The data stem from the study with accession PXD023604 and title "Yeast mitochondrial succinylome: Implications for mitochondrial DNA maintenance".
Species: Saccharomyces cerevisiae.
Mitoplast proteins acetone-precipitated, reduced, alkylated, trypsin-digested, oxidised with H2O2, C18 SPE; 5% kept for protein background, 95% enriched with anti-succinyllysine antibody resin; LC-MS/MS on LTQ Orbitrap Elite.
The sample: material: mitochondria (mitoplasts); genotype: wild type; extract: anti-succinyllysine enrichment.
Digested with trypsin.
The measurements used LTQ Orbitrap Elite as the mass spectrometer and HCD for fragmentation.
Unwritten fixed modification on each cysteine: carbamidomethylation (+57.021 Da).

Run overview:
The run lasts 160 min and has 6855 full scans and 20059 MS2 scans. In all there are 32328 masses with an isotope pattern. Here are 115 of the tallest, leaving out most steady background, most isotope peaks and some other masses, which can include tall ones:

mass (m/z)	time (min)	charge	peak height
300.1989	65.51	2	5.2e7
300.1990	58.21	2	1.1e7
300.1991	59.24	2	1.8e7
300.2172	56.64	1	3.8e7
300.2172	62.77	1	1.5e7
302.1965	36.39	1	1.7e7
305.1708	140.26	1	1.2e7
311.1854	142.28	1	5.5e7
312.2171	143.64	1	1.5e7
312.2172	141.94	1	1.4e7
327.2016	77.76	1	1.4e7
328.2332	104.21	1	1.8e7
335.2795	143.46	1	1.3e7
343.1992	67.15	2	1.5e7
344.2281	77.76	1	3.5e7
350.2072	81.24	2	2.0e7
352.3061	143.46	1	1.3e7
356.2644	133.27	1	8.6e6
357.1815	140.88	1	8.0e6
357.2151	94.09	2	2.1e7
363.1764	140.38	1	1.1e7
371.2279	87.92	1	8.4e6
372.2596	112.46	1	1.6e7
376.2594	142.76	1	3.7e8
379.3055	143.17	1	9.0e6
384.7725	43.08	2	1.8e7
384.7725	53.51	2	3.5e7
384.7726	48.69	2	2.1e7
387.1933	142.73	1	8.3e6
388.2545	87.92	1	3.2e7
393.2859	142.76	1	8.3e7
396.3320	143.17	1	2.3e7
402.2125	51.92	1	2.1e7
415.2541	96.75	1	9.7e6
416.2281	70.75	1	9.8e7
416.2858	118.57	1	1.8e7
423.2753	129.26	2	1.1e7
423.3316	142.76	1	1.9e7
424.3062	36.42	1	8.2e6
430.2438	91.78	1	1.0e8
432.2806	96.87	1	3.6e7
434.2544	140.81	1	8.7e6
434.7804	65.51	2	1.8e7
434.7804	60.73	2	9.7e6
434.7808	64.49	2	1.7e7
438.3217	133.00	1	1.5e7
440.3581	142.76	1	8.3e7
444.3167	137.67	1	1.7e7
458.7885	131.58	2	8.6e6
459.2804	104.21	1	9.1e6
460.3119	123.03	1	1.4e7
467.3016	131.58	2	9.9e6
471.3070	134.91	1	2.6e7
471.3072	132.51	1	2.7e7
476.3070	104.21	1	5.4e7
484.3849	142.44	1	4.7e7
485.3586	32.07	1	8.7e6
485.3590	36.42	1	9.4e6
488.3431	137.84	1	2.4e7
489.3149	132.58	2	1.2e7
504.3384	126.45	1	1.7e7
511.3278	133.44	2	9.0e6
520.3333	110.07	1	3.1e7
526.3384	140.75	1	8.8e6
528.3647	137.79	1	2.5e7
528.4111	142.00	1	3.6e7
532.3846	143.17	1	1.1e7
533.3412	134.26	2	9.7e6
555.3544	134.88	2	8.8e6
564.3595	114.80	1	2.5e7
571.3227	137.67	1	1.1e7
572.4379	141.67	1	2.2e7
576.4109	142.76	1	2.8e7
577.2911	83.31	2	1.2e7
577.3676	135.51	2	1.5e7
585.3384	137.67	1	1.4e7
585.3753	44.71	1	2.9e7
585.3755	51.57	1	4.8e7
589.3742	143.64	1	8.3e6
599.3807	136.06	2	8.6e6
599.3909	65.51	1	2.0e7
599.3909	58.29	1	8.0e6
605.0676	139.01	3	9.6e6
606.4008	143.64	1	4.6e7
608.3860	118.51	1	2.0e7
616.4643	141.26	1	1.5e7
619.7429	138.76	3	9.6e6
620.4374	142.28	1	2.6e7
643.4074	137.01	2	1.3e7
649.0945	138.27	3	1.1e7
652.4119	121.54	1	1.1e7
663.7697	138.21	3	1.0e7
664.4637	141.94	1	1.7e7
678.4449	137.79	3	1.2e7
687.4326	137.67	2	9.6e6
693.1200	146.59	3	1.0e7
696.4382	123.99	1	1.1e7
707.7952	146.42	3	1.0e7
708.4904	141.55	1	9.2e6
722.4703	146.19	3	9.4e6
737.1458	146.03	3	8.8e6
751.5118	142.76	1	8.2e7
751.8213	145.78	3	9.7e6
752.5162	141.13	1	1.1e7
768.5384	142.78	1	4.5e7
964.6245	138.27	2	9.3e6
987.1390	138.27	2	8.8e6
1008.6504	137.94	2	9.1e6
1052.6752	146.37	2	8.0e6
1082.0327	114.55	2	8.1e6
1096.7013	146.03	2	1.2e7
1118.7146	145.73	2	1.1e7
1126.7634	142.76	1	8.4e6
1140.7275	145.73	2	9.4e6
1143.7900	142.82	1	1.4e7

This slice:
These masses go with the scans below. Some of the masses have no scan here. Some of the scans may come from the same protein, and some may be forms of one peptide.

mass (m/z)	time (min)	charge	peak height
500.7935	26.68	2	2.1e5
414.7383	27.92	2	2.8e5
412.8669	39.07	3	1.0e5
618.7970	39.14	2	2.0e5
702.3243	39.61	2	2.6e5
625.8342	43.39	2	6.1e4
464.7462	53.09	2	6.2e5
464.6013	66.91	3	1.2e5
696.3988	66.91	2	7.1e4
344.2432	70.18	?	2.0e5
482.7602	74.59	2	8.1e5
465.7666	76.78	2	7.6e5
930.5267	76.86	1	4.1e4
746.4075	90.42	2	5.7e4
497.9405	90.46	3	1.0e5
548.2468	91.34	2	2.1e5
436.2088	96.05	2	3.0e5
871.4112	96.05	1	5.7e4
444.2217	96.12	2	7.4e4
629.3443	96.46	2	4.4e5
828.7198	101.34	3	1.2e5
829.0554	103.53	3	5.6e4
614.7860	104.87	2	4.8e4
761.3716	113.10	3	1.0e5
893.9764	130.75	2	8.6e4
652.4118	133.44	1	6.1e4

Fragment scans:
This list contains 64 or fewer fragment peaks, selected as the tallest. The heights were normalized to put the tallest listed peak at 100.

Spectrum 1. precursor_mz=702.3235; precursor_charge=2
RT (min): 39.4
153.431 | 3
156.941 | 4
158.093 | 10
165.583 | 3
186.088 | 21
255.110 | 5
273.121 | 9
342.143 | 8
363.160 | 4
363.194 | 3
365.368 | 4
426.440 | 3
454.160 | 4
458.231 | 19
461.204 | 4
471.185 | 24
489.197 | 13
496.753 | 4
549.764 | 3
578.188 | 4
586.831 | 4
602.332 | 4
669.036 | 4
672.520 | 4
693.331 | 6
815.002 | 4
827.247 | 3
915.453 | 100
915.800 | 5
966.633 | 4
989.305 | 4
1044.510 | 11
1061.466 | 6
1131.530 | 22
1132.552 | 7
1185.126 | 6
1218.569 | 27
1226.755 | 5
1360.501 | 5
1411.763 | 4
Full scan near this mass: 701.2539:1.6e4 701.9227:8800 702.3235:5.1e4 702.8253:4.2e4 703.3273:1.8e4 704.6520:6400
Labelled peaks:
- 915.453: y7
- 1218.569: y10
- 471.185: b5-18
- 1131.530: y9
- 186.088: b2
- 458.231: y7(2+)
- 489.197: b5
- 1044.510: y8
- 158.093: a2
- 273.121: b3
- 342.143: b4-18
- 693.331: parent-18(2+)
- 255.110: b3-18
- 602.332: y4
- 461.204: a5
Top hit: NASSEPSEAQK(succ)R
Estimated probability: 90%
From: Mitochondrial outer membrane protein OM45 (OM45, P16547)

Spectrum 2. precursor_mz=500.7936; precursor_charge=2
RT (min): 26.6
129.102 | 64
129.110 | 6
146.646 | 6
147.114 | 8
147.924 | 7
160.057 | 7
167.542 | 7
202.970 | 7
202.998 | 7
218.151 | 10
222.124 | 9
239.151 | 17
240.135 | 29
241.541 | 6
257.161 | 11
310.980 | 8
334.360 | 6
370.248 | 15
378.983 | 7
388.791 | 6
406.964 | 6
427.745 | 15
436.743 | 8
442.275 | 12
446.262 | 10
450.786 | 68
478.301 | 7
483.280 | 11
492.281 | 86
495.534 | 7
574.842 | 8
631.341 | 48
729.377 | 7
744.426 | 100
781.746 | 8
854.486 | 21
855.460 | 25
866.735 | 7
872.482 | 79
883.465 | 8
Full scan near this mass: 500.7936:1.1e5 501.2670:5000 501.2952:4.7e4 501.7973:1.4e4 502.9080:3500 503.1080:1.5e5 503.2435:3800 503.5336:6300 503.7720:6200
Labelled peaks:
- 744.426: y6
- 492.281: parent-17(2+)
- 872.482: y7
- 129.102: y1-18
- 631.341: y5
- 240.135: b2-17
- 855.460: y7-17
- 854.486: b7
- 239.151: b2-18
- 427.745: b7(2+)
- 370.248: b3
- 257.161: b2
- 218.151: y2
- 446.262: y3
- 147.114: y1
- 436.743: y7(2+)
Top hit: KQLGQK(succ)AK
Estimated probability: 99%
From: Mitochondrial outer membrane protein OM45 (OM45, P16547)

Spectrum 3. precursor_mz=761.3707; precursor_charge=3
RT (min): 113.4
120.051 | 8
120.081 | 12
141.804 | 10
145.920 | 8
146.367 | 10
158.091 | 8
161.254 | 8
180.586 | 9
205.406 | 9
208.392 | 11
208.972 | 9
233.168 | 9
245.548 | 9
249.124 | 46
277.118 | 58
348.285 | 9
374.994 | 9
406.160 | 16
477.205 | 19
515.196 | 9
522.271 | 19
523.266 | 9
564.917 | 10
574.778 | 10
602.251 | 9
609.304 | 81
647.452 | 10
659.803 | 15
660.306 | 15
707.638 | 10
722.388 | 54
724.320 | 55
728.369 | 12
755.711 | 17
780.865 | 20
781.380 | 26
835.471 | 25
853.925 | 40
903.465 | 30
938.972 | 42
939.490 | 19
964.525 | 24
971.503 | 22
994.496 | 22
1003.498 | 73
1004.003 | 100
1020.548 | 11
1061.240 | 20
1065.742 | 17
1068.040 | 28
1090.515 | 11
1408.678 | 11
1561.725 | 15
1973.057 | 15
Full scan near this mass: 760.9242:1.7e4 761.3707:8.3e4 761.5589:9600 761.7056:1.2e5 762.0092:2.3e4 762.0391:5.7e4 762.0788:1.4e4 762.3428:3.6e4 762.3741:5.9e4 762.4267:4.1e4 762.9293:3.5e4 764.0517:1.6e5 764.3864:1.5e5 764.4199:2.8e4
Labelled peaks:
- 1004.003: y16(2+) iso1
- 609.304: y5
- 1003.498: y16(2+)
- 277.118: b2
- 724.320: b11(2+)
- 722.388: y6
- 249.124: a2
- 938.972: y15(2+)
- 853.925: y13(2+)
- 903.465: y14(2+)
- 835.471: y7
- 964.525: y8
- 994.496: y16-18(2+)
- 971.503: y16-64(2+)
- 780.865: b12(2+)
- 477.205: b4
- 522.271: y4
- 406.160: b3
- 660.306: b10(2+) iso1
- 659.803: b10(2+)
- 120.081: F immonium
- 158.091: y1-17
Top hit: FEEAVDRNEK(succ)ELLSTVM(ox)R
Estimated probability: 99%
From: Mitochondrial outer membrane protein OM45 (OM45, P16547)

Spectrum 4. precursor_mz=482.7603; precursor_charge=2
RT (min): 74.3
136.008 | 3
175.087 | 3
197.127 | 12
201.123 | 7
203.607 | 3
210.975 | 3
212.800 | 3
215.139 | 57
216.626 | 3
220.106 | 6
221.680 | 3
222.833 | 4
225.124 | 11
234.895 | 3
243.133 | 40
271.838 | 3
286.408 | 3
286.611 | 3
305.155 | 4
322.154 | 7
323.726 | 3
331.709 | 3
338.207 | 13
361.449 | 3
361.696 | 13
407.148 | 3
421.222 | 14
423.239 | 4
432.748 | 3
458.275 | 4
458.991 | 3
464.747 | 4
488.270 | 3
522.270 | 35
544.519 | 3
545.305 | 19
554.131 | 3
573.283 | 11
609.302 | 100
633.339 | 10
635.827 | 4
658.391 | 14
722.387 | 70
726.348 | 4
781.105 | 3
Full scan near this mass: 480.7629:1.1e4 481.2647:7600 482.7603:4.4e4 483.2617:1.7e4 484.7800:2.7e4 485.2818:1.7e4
Relative to scan 3, the neutral mass is about 1317.58 Da lighter. Recurring here: scan 3's y4, y5 and y6.
Labelled peaks:
- 609.302: y5
- 722.387: y6
- 215.139: a2
- 243.133: b2
- 522.270: y4
- 545.305: y5-64
- 658.391: y6-64
- 421.222: y3
- 361.696: y6(2+)
- 338.207: b3-18
- 225.124: b2-18
- 322.154: y2
- 201.123: internal LS
- 458.275: y4-64
- 305.155: y5(2+)
Top hit: ELLSTVM(ox)R
Estimated probability: 99%
From: Mitochondrial outer membrane protein OM45 (OM45, P16547)

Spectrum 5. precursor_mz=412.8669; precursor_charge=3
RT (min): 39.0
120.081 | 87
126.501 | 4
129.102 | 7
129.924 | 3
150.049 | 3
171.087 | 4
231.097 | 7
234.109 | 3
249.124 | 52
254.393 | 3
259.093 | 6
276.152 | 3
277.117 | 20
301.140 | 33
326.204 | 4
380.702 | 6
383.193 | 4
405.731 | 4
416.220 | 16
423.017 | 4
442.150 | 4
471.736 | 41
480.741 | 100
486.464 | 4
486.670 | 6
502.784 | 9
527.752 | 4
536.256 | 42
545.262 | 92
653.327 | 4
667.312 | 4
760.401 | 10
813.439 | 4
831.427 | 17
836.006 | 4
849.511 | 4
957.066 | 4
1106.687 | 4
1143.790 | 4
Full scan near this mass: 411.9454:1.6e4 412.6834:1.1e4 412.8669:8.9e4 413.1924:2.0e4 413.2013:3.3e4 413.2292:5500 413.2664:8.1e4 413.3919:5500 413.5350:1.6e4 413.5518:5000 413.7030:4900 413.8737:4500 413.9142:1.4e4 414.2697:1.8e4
Compared with scan 3, this peptide measures about 1045.51 Da lighter. The peaks in common include scan 3's b2. Moved by the same mass, divided by the ion's charge: scan 3's y14(2+) to 380.702 (y6(2+) here), y15(2+) to 416.220 (y7(2+) here), y16(2+) to 480.741 (y8(2+) here).
Labelled peaks:
- 480.741: y8(2+)
- 545.262: y9(2+)
- 120.081: F immonium
- 249.124: a2
- 536.256: y9-18(2+)
- 471.736: y8-18(2+)
- 277.117: b2
- 831.427: y7
- 416.220: y7(2+)
- 760.401: y6
- 231.097: internal EE-28
- 129.102: y1-18
- 380.702: y6(2+)
- 259.093: internal EE
- 276.152: y2
Top hit: FEEAVDRNEK
Estimated probability: 99%
From: Mitochondrial outer membrane protein OM45 (OM45, P16547)

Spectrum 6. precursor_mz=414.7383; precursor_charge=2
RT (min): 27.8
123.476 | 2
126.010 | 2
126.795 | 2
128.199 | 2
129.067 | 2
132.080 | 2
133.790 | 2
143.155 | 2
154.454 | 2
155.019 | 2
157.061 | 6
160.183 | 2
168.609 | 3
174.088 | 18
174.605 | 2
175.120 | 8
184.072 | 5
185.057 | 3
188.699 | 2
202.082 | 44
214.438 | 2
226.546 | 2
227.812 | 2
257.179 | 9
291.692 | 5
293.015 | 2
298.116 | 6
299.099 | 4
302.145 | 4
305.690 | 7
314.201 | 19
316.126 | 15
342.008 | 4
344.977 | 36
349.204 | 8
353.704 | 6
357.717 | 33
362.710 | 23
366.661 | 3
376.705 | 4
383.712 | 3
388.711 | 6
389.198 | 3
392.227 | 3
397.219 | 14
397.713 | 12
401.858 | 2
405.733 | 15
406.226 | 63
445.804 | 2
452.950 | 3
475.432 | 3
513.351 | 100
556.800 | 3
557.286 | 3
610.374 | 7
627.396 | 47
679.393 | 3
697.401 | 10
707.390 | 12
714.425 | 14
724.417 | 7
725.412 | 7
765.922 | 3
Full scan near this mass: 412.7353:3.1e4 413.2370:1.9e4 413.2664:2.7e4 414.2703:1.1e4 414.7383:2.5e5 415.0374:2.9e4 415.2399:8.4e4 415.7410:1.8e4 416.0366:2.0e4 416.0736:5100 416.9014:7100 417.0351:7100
Labelled peaks:
- 513.351: y4
- 406.226: parent-17(2+)
- 627.396: y5
- 202.082: b2
- 357.717: y6(2+)
- 314.201: y5(2+)
- 174.088: a2
- 316.126: b3
- 405.733: parent-18(2+)
- 714.425: y6
- 697.401: y6-17
- 257.179: y4(2+)
- 349.204: y6-17(2+)
- 175.120: y1
- 610.374: y5-17
- 305.690: y5-17(2+)
- 298.116: b3-18
- 184.072: b2-18
- 299.099: b3-17
- 185.057: b2-17
Top hit: NSNPLKR
Estimated probability: 75%
Competing matches: something unlisted (25%)
From: Mitochondrial outer membrane protein OM45 (OM45, P16547), if the peptide is right

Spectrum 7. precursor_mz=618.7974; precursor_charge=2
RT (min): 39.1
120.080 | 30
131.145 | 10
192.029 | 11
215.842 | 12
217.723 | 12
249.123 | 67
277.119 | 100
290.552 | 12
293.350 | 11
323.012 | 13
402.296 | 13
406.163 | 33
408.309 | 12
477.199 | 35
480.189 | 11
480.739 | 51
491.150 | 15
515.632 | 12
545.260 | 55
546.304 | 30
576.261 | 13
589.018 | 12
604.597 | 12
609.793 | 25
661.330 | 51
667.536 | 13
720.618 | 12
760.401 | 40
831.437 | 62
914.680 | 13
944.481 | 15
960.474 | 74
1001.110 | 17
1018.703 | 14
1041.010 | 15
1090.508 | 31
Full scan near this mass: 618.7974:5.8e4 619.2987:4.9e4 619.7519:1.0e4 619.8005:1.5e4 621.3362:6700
The same neutral mass as scan 5, at another charge and at about the same time. Recurring here: that scan's b2, y6, y7, y8(2+) and y9(2+).
Labelled peaks:
- 277.119: b2
- 960.474: y8
- 249.123: a2
- 831.437: y7
- 545.260: y9(2+)
- 480.739: y8(2+)
- 661.330: y5
- 760.401: y6
- 477.199: b4
- 406.163: b3
- 546.304: y4
- 120.080: F immonium
- 609.793: parent-18(2+)
- 576.261: b5
Top hit: FEEAVDRNEK
Estimated probability: 99%
From: Mitochondrial outer membrane protein OM45 (OM45, P16547)

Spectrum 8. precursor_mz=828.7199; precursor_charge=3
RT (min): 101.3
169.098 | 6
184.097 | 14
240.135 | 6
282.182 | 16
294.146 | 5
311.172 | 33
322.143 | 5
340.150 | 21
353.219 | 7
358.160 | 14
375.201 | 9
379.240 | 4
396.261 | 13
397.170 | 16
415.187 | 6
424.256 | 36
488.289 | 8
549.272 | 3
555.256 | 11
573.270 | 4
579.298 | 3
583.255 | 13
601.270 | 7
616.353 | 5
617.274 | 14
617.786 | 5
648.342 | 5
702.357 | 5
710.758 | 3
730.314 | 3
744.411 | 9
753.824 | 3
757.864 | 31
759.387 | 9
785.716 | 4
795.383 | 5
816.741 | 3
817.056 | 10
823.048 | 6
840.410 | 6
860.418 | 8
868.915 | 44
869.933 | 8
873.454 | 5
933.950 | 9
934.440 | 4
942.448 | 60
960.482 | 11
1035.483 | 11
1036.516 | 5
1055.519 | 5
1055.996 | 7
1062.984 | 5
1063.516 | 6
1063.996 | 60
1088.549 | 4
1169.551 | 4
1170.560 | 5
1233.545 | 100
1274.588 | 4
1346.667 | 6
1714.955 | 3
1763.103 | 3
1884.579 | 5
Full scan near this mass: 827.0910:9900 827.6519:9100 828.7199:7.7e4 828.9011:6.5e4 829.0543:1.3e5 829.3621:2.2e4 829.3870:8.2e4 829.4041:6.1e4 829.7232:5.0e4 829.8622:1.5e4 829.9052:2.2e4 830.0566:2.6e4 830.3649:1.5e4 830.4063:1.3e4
Labelled peaks:
- 942.448: y16(2+)
- 1063.996: y18(2+)
- 868.915: y15(2+)
- 340.150: b2-18
- 397.170: b3-18
- 358.160: b2
- 583.255: b4-18
- 1035.483: y17(2+)
- 960.482: y8
- 375.201: y3
- 744.411: y6
- 933.950: y16-17(2+)
- 860.418: y15-17(2+)
- 488.289: y4
- 601.270: b4
- 415.187: b3
- 823.048: parent-17(3+)
- 840.410: y14(2+)
- 616.353: y5
- 873.454: y7
- 573.270: a4
- 785.716: y19(3+)
- 1088.549: y9
- 1274.588: y11
- 1169.551: y19-17(2+)
- 730.314: b5-18
- 753.824: b12-18(2+)
Top hit: EK(succ)GWFGYNKGEQSEQQIAER
Estimated probability: 99%
From: Mitochondrial outer membrane protein OM45 (OM45, P16547)

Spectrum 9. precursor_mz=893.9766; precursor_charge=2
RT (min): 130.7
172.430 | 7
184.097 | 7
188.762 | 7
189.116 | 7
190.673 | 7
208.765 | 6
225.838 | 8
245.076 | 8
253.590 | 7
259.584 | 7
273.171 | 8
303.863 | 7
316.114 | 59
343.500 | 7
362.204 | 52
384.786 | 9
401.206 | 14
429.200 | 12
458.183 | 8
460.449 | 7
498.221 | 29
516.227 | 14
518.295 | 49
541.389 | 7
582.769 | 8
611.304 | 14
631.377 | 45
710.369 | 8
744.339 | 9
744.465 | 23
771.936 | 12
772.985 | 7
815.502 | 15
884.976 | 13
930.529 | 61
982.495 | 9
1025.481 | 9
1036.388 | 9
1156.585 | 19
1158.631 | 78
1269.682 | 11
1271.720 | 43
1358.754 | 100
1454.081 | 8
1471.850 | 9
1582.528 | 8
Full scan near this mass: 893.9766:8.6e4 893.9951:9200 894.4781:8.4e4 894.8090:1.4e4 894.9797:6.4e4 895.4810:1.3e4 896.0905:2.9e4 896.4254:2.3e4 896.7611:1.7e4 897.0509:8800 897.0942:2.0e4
Labelled peaks:
- 1358.754: y12
- 1158.631: y10
- 930.529: y9
- 316.114: b3
- 362.204: y3
- 518.295: y5
- 631.377: y6
- 1271.720: y11
- 498.221: b5-18
- 744.465: y7
- 1156.585: b10
- 815.502: y8
- 401.206: a4
- 611.304: b6-18
- 516.227: b5
- 884.976: parent-18(2+)
- 429.200: b4
- 771.936: y14(2+)
- 1269.682: b11
- 1471.850: y13
- 1025.481: b9-18
- 245.076: b2
Top hit: EDALSLK(succ)DALLGVSQK
Estimated probability: 99%
From: Mitochondrial outer membrane protein OM45 (OM45, P16547)

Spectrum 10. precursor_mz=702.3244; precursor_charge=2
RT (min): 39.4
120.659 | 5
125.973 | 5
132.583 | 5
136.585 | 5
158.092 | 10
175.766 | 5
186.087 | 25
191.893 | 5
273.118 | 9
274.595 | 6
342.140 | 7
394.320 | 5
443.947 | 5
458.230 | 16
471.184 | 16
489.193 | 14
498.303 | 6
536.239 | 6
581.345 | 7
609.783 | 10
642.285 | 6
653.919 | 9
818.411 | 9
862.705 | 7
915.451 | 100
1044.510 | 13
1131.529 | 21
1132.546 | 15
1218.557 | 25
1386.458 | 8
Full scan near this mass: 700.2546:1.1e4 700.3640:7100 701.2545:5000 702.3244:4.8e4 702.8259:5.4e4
Same precursor as scan 1 and at about the same time. Shared peaks include scan 1's b2, b3, b5, y7, y7(2+), y9 and y10.
Labelled peaks:
- 915.451: y7
- 186.087: b2
- 1218.557: y10
- 1131.529: y9
- 471.184: b5-18
- 458.230: y7(2+)
- 489.193: b5
- 609.783: y10(2+)
- 158.092: a2
- 273.118: b3
- 342.140: b4-18
Top hit: NASSEPSEAQK(succ)R
Estimated probability: 90%
From: Mitochondrial outer membrane protein OM45 (OM45, P16547)

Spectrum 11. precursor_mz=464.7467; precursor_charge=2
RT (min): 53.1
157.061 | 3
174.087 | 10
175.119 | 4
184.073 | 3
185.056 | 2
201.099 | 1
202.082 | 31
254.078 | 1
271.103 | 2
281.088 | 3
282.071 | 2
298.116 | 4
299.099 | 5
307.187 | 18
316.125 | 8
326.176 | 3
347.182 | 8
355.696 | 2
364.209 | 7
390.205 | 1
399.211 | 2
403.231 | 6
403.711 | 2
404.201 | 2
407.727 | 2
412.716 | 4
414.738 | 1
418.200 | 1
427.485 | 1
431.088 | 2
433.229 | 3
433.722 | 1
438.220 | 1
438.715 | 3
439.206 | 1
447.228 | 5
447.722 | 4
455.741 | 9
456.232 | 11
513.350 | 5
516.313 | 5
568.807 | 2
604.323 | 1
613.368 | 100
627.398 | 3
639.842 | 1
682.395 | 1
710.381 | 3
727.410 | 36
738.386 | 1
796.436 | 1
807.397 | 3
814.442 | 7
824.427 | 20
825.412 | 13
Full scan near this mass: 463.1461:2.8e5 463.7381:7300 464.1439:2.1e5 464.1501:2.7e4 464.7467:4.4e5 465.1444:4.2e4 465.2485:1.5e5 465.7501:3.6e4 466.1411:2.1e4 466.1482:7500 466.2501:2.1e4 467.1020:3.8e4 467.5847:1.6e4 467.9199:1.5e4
Labelled peaks:
- 613.368: y4
- 727.410: y5
- 202.082: b2
- 307.187: y4(2+)
- 456.232: parent-17(2+)
- 174.087: a2
- 455.741: parent-18(2+)
- 316.125: b3
- 814.442: y6
- 364.209: y5(2+)
- 403.231: y2
- 516.313: y3
- 299.099: b3-17
- 298.116: b3-18
- 175.119: y1
- 710.381: y5-17
- 184.073: b2-18
- 407.727: y6(2+)
- 355.696: y5-17(2+)
- 185.056: b2-17
- 399.211: y6-17(2+)
- 796.436: y6-18
Top hit: NSNPLK(succ)R
Estimated probability: 99%
From: Mitochondrial outer membrane protein OM45 (OM45, P16547)

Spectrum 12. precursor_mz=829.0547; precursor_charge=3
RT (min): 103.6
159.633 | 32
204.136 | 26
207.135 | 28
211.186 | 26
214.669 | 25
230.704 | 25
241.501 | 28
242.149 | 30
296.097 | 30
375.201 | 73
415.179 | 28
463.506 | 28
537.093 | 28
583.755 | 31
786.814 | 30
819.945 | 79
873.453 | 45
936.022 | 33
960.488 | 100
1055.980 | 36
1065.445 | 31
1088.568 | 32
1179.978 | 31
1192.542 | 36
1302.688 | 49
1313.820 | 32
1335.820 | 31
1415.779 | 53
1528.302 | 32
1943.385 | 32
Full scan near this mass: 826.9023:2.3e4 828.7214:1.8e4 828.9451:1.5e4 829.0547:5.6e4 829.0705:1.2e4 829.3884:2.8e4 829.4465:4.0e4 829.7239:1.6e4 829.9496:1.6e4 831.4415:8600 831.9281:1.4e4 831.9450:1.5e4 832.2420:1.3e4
Labelled peaks:
- 960.488: y8
- 375.201: y3
- 873.453: y7
- 1192.542: b9-18
- 415.179: internal K(succ)GE
Top hit: EKGWFGYNK(succ)GEQSEQQIAER with an M+1 precursor
Estimated probability: 25%
Competing matches: EK(succ)GWFGYNKGEQSEQQIAER with an M+1 precursor (15%); something unlisted (60%)
Positional isomers that this scan does not fully resolve.
From: Mitochondrial outer membrane protein OM45 (OM45, P16547), if the peptide is right

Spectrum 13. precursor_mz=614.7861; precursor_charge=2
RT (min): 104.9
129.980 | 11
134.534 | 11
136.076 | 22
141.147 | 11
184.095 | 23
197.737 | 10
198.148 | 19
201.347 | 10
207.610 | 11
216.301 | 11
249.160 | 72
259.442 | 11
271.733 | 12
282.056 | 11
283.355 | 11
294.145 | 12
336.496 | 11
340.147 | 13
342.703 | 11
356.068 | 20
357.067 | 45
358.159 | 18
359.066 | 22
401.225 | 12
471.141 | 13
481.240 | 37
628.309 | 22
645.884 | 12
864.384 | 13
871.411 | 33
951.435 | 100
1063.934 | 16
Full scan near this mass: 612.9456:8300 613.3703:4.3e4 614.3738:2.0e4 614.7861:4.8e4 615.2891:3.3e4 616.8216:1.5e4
Labelled peaks:
- 481.240: y4
- 871.411: y7
- 136.076: Y immonium
- 628.309: y5
- 358.159: b2
- 340.147: b2-18
Top hit: EK(succ)GWFGYNK
Estimated probability: 70%
Competing matches: something unlisted (30%)
From: Mitochondrial outer membrane protein OM45 (OM45, P16547), if the peptide is right

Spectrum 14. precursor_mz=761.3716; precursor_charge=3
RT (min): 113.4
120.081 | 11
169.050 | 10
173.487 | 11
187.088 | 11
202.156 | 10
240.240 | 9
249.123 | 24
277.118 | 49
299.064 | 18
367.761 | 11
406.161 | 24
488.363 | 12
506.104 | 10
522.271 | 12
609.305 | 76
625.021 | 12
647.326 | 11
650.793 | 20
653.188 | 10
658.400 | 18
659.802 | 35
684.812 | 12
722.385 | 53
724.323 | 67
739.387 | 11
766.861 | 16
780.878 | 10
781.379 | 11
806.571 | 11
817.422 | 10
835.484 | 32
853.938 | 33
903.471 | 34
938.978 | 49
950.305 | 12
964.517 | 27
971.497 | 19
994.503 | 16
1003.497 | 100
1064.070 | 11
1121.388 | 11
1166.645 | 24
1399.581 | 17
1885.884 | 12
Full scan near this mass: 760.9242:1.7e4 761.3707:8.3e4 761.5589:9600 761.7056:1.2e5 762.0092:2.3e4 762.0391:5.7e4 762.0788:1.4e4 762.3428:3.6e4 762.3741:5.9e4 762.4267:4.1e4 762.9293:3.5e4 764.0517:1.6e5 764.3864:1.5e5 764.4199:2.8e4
The same precursor as scan 3 and at about the same time. Recurring here: scan 3's y5, y6, y7, y8, y13(2+), y14(2+), y15(2+) and y16(2+).
Labelled peaks:
- 1003.497: y16(2+)
- 609.305: y5
- 724.323: b11(2+)
- 722.385: y6
- 938.978: y15(2+)
- 277.118: b2
- 659.802: b10(2+)
- 903.471: y14(2+)
- 853.938: y13(2+)
- 835.484: y7
- 964.517: y8
- 249.123: a2
- 406.161: b3
- 650.793: b10-18(2+)
- 971.497: y16-64(2+)
- 994.503: y16-18(2+)
- 522.271: y4
- 781.379: b12(2+) iso1
- 120.081: F immonium
- 780.878: b12(2+)
Top hit: FEEAVDRNEK(succ)ELLSTVM(ox)R
Estimated probability: 99%
From: Mitochondrial outer membrane protein OM45 (OM45, P16547)

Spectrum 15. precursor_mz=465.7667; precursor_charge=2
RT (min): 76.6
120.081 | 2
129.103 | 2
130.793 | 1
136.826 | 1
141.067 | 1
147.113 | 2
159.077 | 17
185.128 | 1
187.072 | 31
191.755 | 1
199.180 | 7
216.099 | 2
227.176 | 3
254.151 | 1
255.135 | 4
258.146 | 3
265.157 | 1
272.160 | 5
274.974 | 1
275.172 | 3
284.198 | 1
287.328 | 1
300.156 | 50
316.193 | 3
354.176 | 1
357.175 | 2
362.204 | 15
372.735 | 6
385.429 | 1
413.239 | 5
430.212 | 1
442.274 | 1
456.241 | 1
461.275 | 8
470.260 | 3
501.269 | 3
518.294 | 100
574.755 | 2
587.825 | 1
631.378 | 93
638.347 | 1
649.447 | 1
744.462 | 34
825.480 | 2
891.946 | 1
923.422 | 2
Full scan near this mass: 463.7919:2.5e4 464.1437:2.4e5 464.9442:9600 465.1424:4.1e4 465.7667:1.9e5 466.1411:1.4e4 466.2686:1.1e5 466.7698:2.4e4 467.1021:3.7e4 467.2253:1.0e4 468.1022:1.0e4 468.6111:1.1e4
Relative to scan 9, the neutral mass is about 856.42 Da lighter. The peaks in common include scan 9's y3, y5, y6 and y7.
Labelled peaks:
- 518.294: y5
- 631.378: y6
- 300.156: b3
- 744.462: y7
- 187.072: b2
- 159.077: a2
- 362.204: y3
- 461.275: y4
- 199.180: internal LL-28
- 372.735: y7(2+)
- 272.160: a3
- 413.239: b4
- 227.176: internal LL
- 275.172: y2
- 470.260: b5
- 316.193: y6(2+)
- 258.146: y2-17
- 501.269: y5-17
- 216.099: internal SQ
- 129.103: y1-18
- 147.113: y1
- 638.347: b7-18
- 284.198: internal LLG
- 185.128: internal AL
Top hit: DALLGVSQK
Estimated probability: 99%
From: Mitochondrial outer membrane protein OM45 (OM45, P16547)

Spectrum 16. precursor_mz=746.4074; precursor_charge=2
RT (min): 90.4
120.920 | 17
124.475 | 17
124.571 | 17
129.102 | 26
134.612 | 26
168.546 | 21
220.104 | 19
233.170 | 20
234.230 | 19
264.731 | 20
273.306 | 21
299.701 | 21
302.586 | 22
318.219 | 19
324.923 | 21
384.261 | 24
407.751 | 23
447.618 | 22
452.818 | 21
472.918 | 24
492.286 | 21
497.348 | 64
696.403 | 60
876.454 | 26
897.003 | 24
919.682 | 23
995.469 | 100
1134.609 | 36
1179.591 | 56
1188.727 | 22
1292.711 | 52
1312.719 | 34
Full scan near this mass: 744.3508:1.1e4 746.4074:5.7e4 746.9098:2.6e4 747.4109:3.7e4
Labelled peaks:
- 995.469: y8
- 497.348: b5
- 1179.591: y10
- 129.102: y1-18
- 384.261: b4
Top hit: KAIAIGEFDTAK(succ)K
Estimated probability: 55%
Competing matches: KAIAIGEFDTAKK(succ) (35%)
Positional isomers that this scan does not fully resolve.
From: Mitochondrial outer membrane protein OM45 (OM45, P16547)

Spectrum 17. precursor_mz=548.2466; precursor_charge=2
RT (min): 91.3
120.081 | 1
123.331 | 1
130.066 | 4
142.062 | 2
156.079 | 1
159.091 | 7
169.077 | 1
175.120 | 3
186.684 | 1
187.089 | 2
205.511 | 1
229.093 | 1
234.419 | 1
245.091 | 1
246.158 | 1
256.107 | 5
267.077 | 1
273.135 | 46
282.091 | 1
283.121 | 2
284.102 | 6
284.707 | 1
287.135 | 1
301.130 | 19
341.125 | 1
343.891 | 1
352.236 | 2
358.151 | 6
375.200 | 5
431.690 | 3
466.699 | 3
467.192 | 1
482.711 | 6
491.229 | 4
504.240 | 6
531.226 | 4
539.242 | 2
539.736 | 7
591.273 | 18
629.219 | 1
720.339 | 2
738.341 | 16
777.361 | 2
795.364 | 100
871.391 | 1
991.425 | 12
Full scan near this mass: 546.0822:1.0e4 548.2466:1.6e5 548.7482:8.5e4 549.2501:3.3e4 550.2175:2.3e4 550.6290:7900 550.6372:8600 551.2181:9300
Labelled peaks:
- 795.364: y7
- 273.135: a2
- 301.130: b2
- 591.273: y5
- 738.341: y6
- 539.736: parent-17(2+)
- 159.091: W immonium
- 504.240: y4
- 358.151: b3
- 482.711: y8-17(2+)
- 284.102: b2-17
- 375.200: y3
- 491.229: y8(2+)
- 175.120: y1
- 283.121: b2-18
- 539.242: parent-18(2+)
- 777.361: y7-18
- 720.339: y6-18
- 120.081: F immonium
- 341.125: b3-17
- 287.135: y2-17
Top hit: NWGFSEAER
Estimated probability: 99%
From: Mitochondrial outer membrane protein OM45 (OM45, P16547)

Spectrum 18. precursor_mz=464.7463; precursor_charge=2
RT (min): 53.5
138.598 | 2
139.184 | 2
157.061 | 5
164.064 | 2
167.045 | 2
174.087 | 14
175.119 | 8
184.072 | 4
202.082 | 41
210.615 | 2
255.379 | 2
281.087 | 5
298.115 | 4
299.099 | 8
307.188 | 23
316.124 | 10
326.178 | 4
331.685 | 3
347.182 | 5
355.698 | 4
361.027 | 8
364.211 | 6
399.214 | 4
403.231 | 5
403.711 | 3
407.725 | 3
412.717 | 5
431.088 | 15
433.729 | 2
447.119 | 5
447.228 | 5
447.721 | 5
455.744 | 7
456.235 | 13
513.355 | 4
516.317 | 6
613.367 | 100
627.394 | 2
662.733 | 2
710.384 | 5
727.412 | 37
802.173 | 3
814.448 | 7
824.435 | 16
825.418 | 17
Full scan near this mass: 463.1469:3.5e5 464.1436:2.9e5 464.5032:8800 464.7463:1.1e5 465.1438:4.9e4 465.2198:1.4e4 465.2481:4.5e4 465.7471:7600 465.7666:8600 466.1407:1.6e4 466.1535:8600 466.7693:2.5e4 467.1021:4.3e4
Same precursor as scan 11 and at about the same time. Recurring here: that scan's y2, y3, y4, y4(2+), y5, y5(2+), y6 and y6(2+).
Labelled peaks:
- 613.367: y4
- 202.082: b2
- 727.412: y5
- 307.188: y4(2+)
- 174.087: a2
- 456.235: parent-17(2+)
- 316.124: b3
- 175.119: y1
- 299.099: b3-17
- 455.744: parent-18(2+)
- 814.448: y6
- 364.211: y5(2+)
- 516.317: y3
- 403.231: y2
- 710.384: y5-17
- 298.115: b3-18
- 184.072: b2-18
- 399.214: y6-17(2+)
- 355.698: y5-17(2+)
- 407.725: y6(2+)
Top hit: NSNPLK(succ)R
Estimated probability: 99%
From: Mitochondrial outer membrane protein OM45 (OM45, P16547)

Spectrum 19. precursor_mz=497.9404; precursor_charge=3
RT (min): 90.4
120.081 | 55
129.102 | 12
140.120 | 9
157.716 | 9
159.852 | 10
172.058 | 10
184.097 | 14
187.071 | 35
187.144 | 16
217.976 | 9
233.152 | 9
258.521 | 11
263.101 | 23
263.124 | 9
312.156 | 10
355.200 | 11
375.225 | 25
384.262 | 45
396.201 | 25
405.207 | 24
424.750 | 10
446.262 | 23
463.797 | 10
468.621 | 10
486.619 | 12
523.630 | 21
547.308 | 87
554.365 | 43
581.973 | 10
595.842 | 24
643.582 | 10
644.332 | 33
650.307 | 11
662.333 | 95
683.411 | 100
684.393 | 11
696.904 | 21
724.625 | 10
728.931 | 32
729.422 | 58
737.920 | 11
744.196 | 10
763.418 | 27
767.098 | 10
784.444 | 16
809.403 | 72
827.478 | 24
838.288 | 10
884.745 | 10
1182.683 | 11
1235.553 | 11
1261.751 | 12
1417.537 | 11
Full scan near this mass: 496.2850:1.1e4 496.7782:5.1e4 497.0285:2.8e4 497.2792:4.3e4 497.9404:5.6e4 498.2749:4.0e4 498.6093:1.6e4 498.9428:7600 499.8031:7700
Labelled peaks:
- 683.411: b7
- 662.333: y5
- 547.308: y4
- 809.403: y6
- 120.081: F immonium
- 384.262: b4
- 554.365: b6
- 187.071: internal GE
- 644.332: y5-18
- 375.225: y2
- 396.201: y6-18(2+)
- 405.207: y6(2+)
- 446.262: y3
Top hit: KAIAIGEFDTAKK(succ)
Estimated probability: 70%
Competing matches: KAIAIGEFDTAK(succ)K (30%)
Positional isomers that this scan does not fully resolve.
From: Mitochondrial outer membrane protein OM45 (OM45, P16547)

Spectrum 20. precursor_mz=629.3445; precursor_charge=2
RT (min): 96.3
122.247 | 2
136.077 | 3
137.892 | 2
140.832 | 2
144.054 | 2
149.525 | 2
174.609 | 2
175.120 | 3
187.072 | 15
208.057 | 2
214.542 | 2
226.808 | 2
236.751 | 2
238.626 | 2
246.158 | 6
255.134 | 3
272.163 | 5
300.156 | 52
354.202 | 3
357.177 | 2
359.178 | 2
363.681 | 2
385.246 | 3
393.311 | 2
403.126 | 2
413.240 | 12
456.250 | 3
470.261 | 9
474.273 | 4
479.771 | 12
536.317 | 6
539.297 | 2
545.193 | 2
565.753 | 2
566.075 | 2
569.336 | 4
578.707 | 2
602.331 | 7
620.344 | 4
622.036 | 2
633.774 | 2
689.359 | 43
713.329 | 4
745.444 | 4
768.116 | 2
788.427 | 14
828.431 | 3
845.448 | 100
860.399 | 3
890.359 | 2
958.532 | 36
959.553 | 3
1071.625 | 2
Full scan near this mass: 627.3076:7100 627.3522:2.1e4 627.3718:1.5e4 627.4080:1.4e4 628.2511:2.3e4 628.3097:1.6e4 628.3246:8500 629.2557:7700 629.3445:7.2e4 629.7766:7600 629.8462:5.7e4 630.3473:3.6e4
Compared with scan 15, the neutral mass is about 327.16 Da heavier. Shared peaks include that scan's b2, b3, b4 and b5. Moved by the same mass: scan 15's y1 to 474.273 (y3 here), y2 to 602.331 (y4 here), y3 to 689.359 (y5 here), y4 to 788.427 (y6 here), y5 to 845.448 (y7 here).
Labelled peaks:
- 845.448: y7
- 300.156: b3
- 689.359: y5
- 958.532: y8
- 187.072: b2
- 788.427: y6
- 413.240: b4
- 479.771: y8(2+)
- 470.261: b5
- 602.331: y4
- 246.158: y2
- 536.317: y9(2+)
- 272.163: a3
- 620.344: parent-18(2+)
- 569.336: b6
- 474.273: y3
- 828.431: y7-17
- 175.120: y1
- 385.246: a4
- 1071.625: y9
- 357.177: internal QK(succ)
Top hit: DALLGVSQK(succ)AR
Estimated probability: 99%
From: Mitochondrial outer membrane protein OM45 (OM45, P16547)

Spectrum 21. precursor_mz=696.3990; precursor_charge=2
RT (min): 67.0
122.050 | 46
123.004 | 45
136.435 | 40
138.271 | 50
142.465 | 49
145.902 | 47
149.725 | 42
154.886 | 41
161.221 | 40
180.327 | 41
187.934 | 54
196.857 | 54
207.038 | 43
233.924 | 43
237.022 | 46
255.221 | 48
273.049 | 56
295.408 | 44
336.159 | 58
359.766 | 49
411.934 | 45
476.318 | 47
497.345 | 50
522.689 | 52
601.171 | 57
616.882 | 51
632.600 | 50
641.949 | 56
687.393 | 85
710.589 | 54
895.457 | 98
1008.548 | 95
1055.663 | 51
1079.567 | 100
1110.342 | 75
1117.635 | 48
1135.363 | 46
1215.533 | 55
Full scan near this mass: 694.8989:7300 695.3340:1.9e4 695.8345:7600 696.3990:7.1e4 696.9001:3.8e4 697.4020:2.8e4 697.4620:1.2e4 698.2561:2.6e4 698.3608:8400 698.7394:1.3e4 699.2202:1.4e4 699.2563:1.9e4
Labelled peaks:
- 1079.567: y10
- 895.457: y8
- 1008.548: y9
- 687.393: parent-18(2+)
- 497.345: b5
Top hit: KAIAIGEFDTAKK
Estimated probability: 90%
From: Mitochondrial outer membrane protein OM45 (OM45, P16547)

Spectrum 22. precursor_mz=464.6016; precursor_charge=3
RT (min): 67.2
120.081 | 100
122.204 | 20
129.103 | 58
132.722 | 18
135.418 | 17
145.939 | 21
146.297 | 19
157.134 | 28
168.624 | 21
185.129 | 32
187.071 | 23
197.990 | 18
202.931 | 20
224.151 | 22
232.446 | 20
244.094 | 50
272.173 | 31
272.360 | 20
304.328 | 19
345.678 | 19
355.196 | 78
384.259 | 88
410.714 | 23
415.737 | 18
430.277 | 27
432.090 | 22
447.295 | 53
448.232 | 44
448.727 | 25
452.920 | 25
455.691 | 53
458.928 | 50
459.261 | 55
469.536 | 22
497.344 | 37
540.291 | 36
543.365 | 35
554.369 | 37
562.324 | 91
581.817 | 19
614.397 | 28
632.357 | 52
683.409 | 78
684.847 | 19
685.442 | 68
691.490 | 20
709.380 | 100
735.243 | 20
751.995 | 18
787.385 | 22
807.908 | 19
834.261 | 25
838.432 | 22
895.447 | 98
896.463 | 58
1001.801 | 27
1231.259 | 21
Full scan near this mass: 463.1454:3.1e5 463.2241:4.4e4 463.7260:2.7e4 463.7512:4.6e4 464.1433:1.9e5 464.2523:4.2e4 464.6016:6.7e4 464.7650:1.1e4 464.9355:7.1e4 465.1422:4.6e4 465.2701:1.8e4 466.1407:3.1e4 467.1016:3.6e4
Labelled peaks:
- 709.380: y6
- 120.081: F immonium
- 895.447: y8
- 562.324: y5
- 384.259: b4
- 683.409: b7
- 355.196: y6(2+)
- 129.103: y1-18
- 459.261: parent-17(3+) iso1
- 447.295: y4
- 632.357: y12(2+)
- 458.928: parent-17(3+)
- 448.232: y8(2+)
- 497.344: b5
- 554.369: b6
- 540.291: y10(2+)
- 185.129: internal AI
- 157.134: internal AI-28
- 410.714: y7-18(2+)
- 187.071: internal GE
- 224.151: y4(2+)
- 838.432: y7
- 415.737: b8(2+)
Top hit: KAIAIGEFDTAKK
Estimated probability: 99%
From: Mitochondrial outer membrane protein OM45 (OM45, P16547)

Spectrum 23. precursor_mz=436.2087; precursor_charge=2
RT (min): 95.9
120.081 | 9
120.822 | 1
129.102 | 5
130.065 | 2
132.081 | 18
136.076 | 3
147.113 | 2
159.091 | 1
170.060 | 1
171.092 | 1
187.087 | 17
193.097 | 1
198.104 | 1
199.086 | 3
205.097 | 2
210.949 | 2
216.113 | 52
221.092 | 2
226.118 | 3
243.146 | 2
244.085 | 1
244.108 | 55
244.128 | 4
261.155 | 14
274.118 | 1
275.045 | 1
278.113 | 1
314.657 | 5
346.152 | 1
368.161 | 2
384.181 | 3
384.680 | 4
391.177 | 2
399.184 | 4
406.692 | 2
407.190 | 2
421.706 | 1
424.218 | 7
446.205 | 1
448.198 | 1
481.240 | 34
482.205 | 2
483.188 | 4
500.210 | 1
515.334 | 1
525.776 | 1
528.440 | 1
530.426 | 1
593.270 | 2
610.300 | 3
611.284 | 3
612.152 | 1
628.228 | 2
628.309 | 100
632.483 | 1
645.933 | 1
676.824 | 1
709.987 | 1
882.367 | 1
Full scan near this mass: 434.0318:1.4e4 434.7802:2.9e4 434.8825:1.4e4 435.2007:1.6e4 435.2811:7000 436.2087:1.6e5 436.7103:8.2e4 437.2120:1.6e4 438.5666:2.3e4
Labelled peaks:
- 628.309: y5
- 244.108: b2
- 216.113: a2
- 481.240: y4
- 261.155: y2
- 120.081: F immonium
- 424.218: y3
- 129.102: y1-18
- 314.657: y5(2+)
- 399.184: y6-17(2+)
- 244.128: y2-17
- 136.076: Y immonium
- 611.284: y5-17
- 482.205: internal FGYN
- 243.146: y2-18
- 391.177: b3
- 368.161: internal FGY
- 407.190: y3-17
- 147.113: y1
- 221.092: internal GY
- 205.097: internal FG
- 278.113: internal YN
- 193.097: internal GY-28
- 159.091: W immonium
- 448.198: b4
Top hit: GWFGYNK
Estimated probability: 99%
From: Mitochondrial outer membrane protein OM45 (OM45, P16547)

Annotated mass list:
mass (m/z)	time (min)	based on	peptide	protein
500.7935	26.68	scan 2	KQLGQK(succ)AK	OM45
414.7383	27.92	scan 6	NSNPLKR (uncertain)	OM45, if the peptide is right
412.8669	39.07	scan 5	FEEAVDRNEK	OM45
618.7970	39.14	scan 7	FEEAVDRNEK	OM45
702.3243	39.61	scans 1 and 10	NASSEPSEAQK(succ)R	OM45
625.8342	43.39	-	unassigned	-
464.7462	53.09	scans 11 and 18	NSNPLK(succ)R	OM45
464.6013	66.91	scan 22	KAIAIGEFDTAKK	OM45
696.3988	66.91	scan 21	KAIAIGEFDTAKK	OM45
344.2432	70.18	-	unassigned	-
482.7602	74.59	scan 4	ELLSTVM(ox)R	OM45
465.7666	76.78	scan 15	DALLGVSQK	OM45
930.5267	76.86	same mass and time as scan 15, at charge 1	DALLGVSQK	OM45
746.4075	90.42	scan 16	KAIAIGEFDTAK(succ)K (site uncertain)	OM45
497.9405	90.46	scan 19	KAIAIGEFDTAKK(succ) (site uncertain)	OM45
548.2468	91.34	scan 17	NWGFSEAER	OM45
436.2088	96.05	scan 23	GWFGYNK	OM45
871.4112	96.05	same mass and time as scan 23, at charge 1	GWFGYNK	OM45
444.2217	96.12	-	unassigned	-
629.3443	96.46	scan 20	DALLGVSQK(succ)AR	OM45
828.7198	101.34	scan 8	EK(succ)GWFGYNKGEQSEQQIAER	OM45
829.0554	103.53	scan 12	EKGWFGYNK(succ)GEQSEQQIAER with an M+1 precursor (only a guess)	OM45, if the peptide is right
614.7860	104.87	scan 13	EK(succ)GWFGYNK (uncertain)	OM45, if the peptide is right
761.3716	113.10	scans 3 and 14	FEEAVDRNEK(succ)ELLSTVM(ox)R	OM45
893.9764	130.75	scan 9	EDALSLK(succ)DALLGVSQK	OM45
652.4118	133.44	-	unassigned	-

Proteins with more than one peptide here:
- Scans 1, 2, 3, 4, 5, 7, 8, 9, 10, 11, 14, 15, 16, 17, 18, 19, 20, 21, 22 and 23: 13 peptides of Mitochondrial outer membrane protein OM45 (OM45, P16547). These scans cover residues 65-82, 103-110, 119-127, 129-141, 143-160, 195-201, 241-252 and 261-280 of its 393 residues. Scans 6, 12 and 13 may belong here too.